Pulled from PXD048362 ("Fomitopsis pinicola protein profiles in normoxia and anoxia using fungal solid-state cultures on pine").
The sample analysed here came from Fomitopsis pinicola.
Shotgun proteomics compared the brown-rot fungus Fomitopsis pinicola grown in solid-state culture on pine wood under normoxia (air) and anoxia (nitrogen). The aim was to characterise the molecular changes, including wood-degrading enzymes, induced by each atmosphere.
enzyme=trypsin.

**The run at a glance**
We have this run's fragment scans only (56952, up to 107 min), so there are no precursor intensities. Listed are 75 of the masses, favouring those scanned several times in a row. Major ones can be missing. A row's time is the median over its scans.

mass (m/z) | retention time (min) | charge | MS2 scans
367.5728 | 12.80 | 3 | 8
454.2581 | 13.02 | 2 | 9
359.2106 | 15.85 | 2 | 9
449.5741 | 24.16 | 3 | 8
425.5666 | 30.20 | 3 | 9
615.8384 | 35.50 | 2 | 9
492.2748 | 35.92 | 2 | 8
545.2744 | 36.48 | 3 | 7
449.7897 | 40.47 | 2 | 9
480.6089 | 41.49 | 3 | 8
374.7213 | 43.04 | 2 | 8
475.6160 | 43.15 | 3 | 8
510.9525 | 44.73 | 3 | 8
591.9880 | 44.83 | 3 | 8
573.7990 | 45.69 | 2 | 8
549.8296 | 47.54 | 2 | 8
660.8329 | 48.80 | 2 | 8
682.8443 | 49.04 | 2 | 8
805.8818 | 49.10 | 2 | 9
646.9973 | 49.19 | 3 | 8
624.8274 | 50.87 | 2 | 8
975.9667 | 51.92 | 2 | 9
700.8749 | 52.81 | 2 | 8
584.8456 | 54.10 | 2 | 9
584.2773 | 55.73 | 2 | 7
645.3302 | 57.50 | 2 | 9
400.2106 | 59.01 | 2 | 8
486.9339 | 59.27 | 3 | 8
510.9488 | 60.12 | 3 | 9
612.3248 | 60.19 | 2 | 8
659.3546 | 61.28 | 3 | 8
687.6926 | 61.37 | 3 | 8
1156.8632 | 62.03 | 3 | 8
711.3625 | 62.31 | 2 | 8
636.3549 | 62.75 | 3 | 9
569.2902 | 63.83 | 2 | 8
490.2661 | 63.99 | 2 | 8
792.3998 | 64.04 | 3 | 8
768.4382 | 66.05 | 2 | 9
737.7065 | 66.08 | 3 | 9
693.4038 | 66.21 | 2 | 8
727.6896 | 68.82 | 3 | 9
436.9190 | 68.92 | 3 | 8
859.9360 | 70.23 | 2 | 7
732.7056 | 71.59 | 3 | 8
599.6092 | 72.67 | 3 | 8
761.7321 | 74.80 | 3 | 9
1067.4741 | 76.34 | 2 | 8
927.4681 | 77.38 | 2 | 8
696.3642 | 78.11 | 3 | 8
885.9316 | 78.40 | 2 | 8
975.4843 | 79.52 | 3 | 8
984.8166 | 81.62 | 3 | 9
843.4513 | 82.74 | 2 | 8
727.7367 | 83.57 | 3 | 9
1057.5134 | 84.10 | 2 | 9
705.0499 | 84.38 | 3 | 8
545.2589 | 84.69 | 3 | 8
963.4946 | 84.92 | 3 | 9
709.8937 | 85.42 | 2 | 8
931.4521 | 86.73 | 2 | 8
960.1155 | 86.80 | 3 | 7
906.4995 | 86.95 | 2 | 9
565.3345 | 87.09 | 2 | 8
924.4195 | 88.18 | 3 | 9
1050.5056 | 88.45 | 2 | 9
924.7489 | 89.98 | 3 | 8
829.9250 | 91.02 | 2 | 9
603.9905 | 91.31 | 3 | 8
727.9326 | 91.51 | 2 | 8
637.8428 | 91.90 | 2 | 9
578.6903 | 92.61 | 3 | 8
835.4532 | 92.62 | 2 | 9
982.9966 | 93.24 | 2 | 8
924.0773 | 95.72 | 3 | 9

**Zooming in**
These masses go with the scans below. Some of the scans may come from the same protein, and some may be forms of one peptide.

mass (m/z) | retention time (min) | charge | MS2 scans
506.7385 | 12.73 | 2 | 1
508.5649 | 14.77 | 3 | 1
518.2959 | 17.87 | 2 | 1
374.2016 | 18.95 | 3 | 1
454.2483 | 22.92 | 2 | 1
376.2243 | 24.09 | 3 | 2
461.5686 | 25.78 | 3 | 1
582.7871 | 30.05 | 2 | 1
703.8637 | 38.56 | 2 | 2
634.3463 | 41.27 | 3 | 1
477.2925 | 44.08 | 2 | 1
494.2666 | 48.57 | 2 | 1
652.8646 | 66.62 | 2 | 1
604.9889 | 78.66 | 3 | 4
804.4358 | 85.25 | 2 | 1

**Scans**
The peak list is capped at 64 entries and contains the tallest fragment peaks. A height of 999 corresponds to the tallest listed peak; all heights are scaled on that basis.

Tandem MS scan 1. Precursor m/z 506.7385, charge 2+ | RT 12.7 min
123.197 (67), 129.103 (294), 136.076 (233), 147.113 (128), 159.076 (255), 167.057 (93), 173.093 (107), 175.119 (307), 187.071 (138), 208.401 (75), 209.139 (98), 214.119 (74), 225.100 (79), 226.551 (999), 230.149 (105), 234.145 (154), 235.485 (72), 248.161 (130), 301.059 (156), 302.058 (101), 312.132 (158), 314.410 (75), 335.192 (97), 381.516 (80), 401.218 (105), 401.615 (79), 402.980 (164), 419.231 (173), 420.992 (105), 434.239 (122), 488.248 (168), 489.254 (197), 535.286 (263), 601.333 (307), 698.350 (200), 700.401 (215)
Best candidate: DAQYTATSR - 99%
From: Ubiquitin carboxyl-terminal hydrolase (FOMPIDRAFT_1024471, S8FKS9, Fomitopsis schrenkii)
Ion assignments: 136.076 (Y immonium), 159.076 (a2), 175.119 (y1), 187.071 (b2), 434.239 (y4), 535.286 (y5), 698.350 (y6)

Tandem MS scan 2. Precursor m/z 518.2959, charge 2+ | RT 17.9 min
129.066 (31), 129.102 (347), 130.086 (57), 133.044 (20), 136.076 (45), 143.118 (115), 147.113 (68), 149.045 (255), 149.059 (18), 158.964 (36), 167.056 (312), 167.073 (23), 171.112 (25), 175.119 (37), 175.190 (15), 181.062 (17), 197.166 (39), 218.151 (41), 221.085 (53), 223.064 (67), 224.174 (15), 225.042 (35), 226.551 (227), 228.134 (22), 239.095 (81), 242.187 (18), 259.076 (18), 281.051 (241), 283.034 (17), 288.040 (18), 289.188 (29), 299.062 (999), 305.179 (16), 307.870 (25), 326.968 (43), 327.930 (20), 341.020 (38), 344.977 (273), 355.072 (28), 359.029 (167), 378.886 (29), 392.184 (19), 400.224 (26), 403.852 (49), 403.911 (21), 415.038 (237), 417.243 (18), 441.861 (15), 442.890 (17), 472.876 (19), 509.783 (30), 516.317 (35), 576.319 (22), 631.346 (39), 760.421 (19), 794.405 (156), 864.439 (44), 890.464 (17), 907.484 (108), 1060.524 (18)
Best candidate: KLYDVQAAK - 90%
From: Large ribosomal subunit protein uL23 N-terminal domain-containing protein (DAEQUDRAFT_729503, A0A165NKV0, Daedalea quercina)
Ion assignments: 129.102 (y1-H2O), 130.086 (y1-NH3), 136.076 (Y immonium), 147.113 (y1), 218.151 (y2), 224.174 (b2-H2O), 242.187 (b2), 289.188 (y3), 400.224 (y4-NH3), 417.243 (y4), 509.783 (precursor-NH3 2+), 516.317 (y5), 631.346 (y6), 794.405 (y7), 890.464 (y8-NH3), 907.484 (y8)

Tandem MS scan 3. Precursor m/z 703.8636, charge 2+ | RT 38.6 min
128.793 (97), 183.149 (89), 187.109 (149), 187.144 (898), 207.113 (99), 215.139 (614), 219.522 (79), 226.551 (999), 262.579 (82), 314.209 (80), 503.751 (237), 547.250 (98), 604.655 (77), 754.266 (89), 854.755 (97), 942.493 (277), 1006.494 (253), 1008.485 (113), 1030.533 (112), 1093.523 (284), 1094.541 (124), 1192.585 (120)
Best candidate: TIVSPLNTESAM[Oxidation]K - 90%
From: Large ribosomal subunit protein uL23 N-terminal domain-containing protein (DAEQUDRAFT_729503, A0A165NKV0, Daedalea quercina)
Ion assignments: 187.109 (int. VS), 187.144 (a2), 215.139 (b2), 314.209 (b3), 503.751 (y9 2+), 942.493 (y9-CH4SO), 1006.494 (y9), 1093.523 (y10), 1192.585 (y11)

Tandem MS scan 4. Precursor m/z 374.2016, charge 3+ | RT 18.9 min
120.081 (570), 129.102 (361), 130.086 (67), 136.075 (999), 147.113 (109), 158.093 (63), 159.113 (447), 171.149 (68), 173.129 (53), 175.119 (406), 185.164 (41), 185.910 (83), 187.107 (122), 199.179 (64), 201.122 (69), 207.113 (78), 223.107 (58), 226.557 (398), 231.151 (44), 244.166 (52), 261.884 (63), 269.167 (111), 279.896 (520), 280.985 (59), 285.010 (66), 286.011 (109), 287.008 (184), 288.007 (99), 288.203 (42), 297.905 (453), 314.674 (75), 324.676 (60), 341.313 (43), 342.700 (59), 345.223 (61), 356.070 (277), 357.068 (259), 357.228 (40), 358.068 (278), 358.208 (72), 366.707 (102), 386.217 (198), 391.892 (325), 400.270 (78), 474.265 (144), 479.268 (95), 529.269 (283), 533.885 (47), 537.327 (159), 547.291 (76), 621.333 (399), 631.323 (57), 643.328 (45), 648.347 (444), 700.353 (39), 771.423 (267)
Best candidate: YSVSFHRPK - 99%
From: Large ribosomal subunit protein uL23 N-terminal domain-containing protein (DAEQUDRAFT_729503, A0A165NKV0, Daedalea quercina)
Ion assignments: 120.081 (F immonium), 129.102 (y1-H2O), 130.086 (y1-NH3), 136.075 (Y immonium), 147.113 (y1), 223.107 (a2), 244.166 (y2), 269.167 (y4 2+), 342.700 (y5 2+), 386.217 (y6 2+), 400.270 (y3), 479.268 (y8 2+), 537.327 (y4), 771.423 (y6)

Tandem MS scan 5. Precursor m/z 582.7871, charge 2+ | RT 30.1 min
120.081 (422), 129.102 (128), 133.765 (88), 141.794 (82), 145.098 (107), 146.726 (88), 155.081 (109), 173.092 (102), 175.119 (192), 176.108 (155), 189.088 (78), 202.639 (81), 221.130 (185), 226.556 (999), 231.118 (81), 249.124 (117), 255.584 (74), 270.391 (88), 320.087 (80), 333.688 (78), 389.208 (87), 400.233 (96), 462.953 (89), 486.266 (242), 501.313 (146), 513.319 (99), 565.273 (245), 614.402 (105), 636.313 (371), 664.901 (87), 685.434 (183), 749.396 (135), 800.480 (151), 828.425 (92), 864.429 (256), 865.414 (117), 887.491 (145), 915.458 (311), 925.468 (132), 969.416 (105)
Best candidate: ATQDIAFNER - 99%
From: Mitochondrial escape protein 2 (FOMPIDRAFT_152526, S8E6E8, Fomitopsis schrenkii)
Ion assignments: 120.081 (F immonium), 145.098 (a2), 155.081 (b2-H2O), 173.092 (b2), 175.119 (y1), 565.273 (y4), 636.313 (y5), 749.396 (y6), 864.429 (y7)
Probable co-eluting peptide: SSTSDAIQVVR [z=2] - 501.313 (y4), 614.402 (y5), 685.434 (y6), 887.491 (y8)

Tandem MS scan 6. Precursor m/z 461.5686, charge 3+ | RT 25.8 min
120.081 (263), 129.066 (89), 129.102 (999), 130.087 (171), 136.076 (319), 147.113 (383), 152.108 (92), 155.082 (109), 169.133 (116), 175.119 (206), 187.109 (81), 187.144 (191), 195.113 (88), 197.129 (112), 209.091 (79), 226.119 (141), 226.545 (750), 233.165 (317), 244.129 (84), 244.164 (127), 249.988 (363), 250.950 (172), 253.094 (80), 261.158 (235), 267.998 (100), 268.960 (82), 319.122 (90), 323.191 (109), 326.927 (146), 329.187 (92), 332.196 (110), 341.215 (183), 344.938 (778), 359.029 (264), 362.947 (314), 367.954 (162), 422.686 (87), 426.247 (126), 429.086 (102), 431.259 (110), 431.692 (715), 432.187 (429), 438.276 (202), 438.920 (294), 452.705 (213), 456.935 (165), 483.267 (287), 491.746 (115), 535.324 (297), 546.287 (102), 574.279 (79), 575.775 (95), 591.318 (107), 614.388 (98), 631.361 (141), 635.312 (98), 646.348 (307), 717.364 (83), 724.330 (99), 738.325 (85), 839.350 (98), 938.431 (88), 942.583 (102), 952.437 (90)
Best candidate: LTADHDALDVANK - 99%
From: Large ribosomal subunit protein uL23 N-terminal domain-containing protein (DAEQUDRAFT_729503, A0A165NKV0, Daedalea quercina)
Ion assignments: 129.102 (y1-H2O), 130.087 (y1-NH3), 147.113 (y1), 187.144 (a2), 197.129 (b2-H2O), 244.129 (y2-NH3), 261.158 (y2), 332.196 (y3), 431.259 (y4), 491.746 (y9 2+), 546.287 (y5), 575.775 (y11-H2O 2+), 635.312 (y12 2+), 724.330 (b7), 952.437 (b9)

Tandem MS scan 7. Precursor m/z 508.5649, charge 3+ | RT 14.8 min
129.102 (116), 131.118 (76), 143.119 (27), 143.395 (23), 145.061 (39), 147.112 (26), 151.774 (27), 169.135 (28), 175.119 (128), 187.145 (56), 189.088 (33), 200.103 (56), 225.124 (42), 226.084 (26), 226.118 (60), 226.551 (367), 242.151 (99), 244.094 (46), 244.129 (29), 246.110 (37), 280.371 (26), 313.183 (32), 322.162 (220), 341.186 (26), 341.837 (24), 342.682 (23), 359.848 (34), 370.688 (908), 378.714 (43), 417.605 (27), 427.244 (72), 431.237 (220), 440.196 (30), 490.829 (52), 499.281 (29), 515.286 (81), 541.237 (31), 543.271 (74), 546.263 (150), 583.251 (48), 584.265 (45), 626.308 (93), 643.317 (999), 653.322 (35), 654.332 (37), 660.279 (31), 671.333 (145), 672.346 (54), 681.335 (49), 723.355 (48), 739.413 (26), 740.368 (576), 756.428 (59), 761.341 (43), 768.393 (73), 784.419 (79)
Best candidate: unassigned

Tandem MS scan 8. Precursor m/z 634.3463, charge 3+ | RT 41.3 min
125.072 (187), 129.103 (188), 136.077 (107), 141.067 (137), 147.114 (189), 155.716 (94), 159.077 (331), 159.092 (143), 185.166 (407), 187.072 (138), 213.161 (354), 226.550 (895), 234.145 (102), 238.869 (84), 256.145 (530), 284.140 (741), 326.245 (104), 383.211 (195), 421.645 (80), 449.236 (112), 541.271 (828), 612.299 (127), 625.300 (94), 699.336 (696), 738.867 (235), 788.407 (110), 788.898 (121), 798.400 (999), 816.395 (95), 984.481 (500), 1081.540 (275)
Best candidate: VLIVGAVSSGEEKQVEEK - 90%
From: Mitochondrial escape protein 2 (FOMPIDRAFT_152526, S8E6E8, Fomitopsis schrenkii)
Ion assignments: 129.103 (y1-H2O), 147.114 (y1), 185.166 (a2), 213.161 (b2), 326.245 (b3), 625.300 (y11 2+), 738.867 (y14 2+), 788.407 (y15 2+)

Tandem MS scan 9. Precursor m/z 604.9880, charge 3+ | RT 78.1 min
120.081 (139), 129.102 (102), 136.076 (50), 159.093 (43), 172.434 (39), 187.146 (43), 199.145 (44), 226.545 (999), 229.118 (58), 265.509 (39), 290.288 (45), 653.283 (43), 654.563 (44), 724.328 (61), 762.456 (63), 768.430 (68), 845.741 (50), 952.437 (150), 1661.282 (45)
Relative to scan 6, the neutral mass is about 430.26 Da heavier. Recurring here: scan 6's b7 and b9. Moved by the same mass: scan 6's y3 to 762.456 (y7 here).
Best candidate: LTADHDALDVANKIGFI - 90%
From: Large ribosomal subunit protein uL23 N-terminal domain-containing protein (DAEQUDRAFT_729503, A0A165NKV0, Daedalea quercina)
Ion assignments: 120.081 (F immonium), 187.146 (a2), 653.283 (b6), 724.328 (b7), 762.456 (y7), 952.437 (b9)

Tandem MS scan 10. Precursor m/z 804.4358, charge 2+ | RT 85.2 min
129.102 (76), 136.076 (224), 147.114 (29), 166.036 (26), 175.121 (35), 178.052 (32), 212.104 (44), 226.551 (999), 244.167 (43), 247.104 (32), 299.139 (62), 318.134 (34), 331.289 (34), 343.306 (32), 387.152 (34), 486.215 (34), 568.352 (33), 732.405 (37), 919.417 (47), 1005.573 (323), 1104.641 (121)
Best candidate: TTDSVVPSTFLTALR - 90%
From: Ubiquitin carboxyl-terminal hydrolase (FOMPIDRAFT_1024471, S8FKS9, Fomitopsis schrenkii)
Ion assignments: 175.121 (y1), 318.134 (b3), 387.152 (b4-H2O), 486.215 (b5-H2O), 1005.573 (y9), 1104.641 (y10)

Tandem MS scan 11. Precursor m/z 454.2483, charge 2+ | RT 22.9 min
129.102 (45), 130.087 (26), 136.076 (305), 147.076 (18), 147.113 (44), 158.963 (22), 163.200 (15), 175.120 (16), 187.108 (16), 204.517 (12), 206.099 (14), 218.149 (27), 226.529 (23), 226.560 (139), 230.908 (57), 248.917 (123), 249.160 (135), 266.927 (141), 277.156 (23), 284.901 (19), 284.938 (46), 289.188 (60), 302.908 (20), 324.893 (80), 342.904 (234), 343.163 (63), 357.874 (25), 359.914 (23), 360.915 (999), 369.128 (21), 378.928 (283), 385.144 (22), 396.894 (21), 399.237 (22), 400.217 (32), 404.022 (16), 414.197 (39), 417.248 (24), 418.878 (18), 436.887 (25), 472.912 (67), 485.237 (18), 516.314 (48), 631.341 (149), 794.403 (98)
Against scan 2, this peptide measures about 128.10 Da lighter. Shared peaks include scan 2's y1, y2, y3, y4, y5, y6 and y7.
Best candidate: LYDVQAAK - 99%
From: Large ribosomal subunit protein uL23 N-terminal domain-containing protein (DAEQUDRAFT_729503, A0A165NKV0, Daedalea quercina)
Ion assignments: 129.102 (y1-H2O), 130.087 (y1-NH3), 136.076 (Y immonium), 147.113 (y1), 218.149 (y2), 249.160 (a2), 277.156 (b2), 289.188 (y3), 343.163 (int. DVQ), 399.237 (y4-H2O), 400.217 (y4-NH3), 414.197 (int. DVQA), 417.248 (y4), 516.314 (y5), 631.341 (y6), 794.403 (y7)

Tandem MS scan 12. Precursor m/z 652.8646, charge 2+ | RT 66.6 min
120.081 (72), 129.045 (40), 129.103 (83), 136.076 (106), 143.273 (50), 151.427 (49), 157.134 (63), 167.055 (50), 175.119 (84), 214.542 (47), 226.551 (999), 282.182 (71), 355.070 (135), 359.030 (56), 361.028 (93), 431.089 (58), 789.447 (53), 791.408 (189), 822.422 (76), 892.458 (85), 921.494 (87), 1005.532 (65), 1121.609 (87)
Best candidate: VSILTPAFEATR - 90%
From: Peptidase M24 domain-containing protein (FOMPIDRAFT_148146, S8EPN2, Fomitopsis schrenkii)
Ion assignments: 120.081 (F immonium), 175.119 (y1), 282.182 (b3-H2O), 791.408 (y7), 892.458 (y8), 1005.532 (y9)

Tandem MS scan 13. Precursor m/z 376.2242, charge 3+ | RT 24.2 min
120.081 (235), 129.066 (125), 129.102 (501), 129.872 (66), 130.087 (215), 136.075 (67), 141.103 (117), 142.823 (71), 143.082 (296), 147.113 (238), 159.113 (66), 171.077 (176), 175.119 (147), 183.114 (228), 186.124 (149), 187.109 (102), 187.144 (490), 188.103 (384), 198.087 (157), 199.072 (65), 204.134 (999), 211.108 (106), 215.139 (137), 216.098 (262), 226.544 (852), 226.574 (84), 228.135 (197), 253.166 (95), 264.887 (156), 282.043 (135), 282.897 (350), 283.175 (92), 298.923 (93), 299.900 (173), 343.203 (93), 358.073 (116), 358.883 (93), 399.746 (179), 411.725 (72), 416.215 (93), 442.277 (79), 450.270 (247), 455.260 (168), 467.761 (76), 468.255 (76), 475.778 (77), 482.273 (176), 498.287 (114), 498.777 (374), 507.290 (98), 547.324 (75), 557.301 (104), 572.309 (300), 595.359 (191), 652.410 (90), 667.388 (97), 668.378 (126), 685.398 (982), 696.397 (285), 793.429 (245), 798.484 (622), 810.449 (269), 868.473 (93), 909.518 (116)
Best candidate: INTLIRPDGK - 99%
From: Large ribosomal subunit protein uL23 N-terminal domain-containing protein (DAEQUDRAFT_729503, A0A165NKV0, Daedalea quercina)
Ion assignments: 129.102 (y1-H2O), 130.087 (y1-NH3), 147.113 (y1), 186.124 (y2-H2O), 187.109 (y2-NH3), 187.144 (int. TL-CO), 188.103 (int. NT-CO), 198.087 (int. NT-H2O), 204.134 (y2), 211.108 (b2-NH3), 215.139 (int. TL), 216.098 (int. NT), 228.135 (b2), 343.203 (y6 2+), 399.746 (y7 2+), 416.215 (y4), 450.270 (y8 2+), 482.273 (int. IRPD), 498.287 (y9-H2O 2+), 498.777 (y9-NH3 2+), 507.290 (y9 2+), 667.388 (y6-H2O), 668.378 (y6-NH3), 685.398 (y6), 798.484 (y7)

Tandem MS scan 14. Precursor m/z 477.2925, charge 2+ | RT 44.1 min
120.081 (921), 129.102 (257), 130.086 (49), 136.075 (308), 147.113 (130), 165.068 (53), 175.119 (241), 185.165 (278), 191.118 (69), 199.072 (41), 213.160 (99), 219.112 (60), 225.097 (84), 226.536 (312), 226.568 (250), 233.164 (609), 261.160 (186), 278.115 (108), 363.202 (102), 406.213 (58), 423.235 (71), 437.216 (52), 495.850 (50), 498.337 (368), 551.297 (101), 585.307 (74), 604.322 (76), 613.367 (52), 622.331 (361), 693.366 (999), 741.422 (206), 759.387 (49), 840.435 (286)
Best candidate: LVQDPLIR - 55%; LVQDPIIR - 25%
From: Mitochondrial escape protein 2 (FOMPIDRAFT_152526, S8E6E8, Fomitopsis schrenkii)
Ion assignments for the leading candidate: 175.119 (y1), 185.165 (a2), 213.160 (b2), 498.337 (y4), 613.367 (y5), 741.422 (y6)

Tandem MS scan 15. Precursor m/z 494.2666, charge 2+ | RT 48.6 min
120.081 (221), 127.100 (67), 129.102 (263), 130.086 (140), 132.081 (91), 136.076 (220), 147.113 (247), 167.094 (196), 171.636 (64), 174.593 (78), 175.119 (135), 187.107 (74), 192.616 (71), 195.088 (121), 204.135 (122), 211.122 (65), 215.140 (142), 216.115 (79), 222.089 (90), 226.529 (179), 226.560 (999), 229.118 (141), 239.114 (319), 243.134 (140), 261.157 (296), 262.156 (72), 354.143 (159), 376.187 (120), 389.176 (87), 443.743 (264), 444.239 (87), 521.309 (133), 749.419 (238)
Best candidate: HTAYLPTGK - 55%
From: Uncharacterized protein (DAEQUDRAFT_722527, A0A165T3V7, Daedalea quercina), if the peptide is right
Ion assignments: 129.102 (y1-H2O), 130.086 (y1-NH3), 136.076 (Y immonium), 147.113 (y1), 187.107 (y2-NH3), 192.616 (y4-H2O 2+), 204.135 (y2), 211.122 (a2), 239.114 (b2), 749.419 (y7)

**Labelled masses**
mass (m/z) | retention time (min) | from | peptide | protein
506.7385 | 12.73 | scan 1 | DAQYTATSR | Ubiquitin carboxyl-terminal hydrolase (S8FKS9)
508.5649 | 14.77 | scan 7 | unknown | -
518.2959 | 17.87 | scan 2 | KLYDVQAAK | Large ribosomal subunit protein uL23 N-terminal domain-containing protein (A0A165NKV0)
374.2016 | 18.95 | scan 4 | YSVSFHRPK | Large ribosomal subunit protein uL23 N-terminal domain-containing protein (A0A165NKV0)
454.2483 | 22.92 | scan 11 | LYDVQAAK | Large ribosomal subunit protein uL23 N-terminal domain-containing protein (A0A165NKV0)
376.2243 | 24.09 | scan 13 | INTLIRPDGK | Large ribosomal subunit protein uL23 N-terminal domain-containing protein (A0A165NKV0)
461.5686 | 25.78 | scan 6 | LTADHDALDVANK | Large ribosomal subunit protein uL23 N-terminal domain-containing protein (A0A165NKV0)
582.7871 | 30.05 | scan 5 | ATQDIAFNER | Mitochondrial escape protein 2 (S8E6E8)
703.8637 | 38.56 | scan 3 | TIVSPLNTESAM[Oxidation]K | Large ribosomal subunit protein uL23 N-terminal domain-containing protein (A0A165NKV0)
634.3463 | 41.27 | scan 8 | VLIVGAVSSGEEKQVEEK | Mitochondrial escape protein 2 (S8E6E8)
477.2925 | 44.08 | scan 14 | LVQDPLIR (I or L uncertain) | Mitochondrial escape protein 2 (S8E6E8)
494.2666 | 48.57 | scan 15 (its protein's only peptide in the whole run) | HTAYLPTGK (uncertain) | Uncharacterized protein (A0A165T3V7), if the peptide is right (rests on one peptide)
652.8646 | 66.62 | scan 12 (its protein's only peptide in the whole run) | VSILTPAFEATR | Peptidase M24 domain-containing protein (S8EPN2) (rests on one peptide)
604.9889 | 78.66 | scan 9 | LTADHDALDVANKIGFI | Large ribosomal subunit protein uL23 N-terminal domain-containing protein (A0A165NKV0)
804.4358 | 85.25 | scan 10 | TTDSVVPSTFLTALR | Ubiquitin carboxyl-terminal hydrolase (S8FKS9)

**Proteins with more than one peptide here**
- Scans 1 and 10: 2 peptides of Ubiquitin carboxyl-terminal hydrolase (FOMPIDRAFT_1024471, S8FKS9, Fomitopsis schrenkii). These scans cover residues 155-169 and 292-300 of its 526 residues.
- Scans 2, 3, 4, 6, 9, 11 and 13: 7 peptides of Large ribosomal subunit protein uL23 N-terminal domain-containing protein (DAEQUDRAFT_729503, A0A165NKV0, Daedalea quercina). These scans cover residues 43-51, 77-89, 116-134 and 141-157 of its 157 residues.
- Scans 5, 8 and 14: 3 peptides of Mitochondrial escape protein 2 (FOMPIDRAFT_152526, S8E6E8, Fomitopsis schrenkii). These scans cover residues 537-554 and 797-814 of its 884 residues.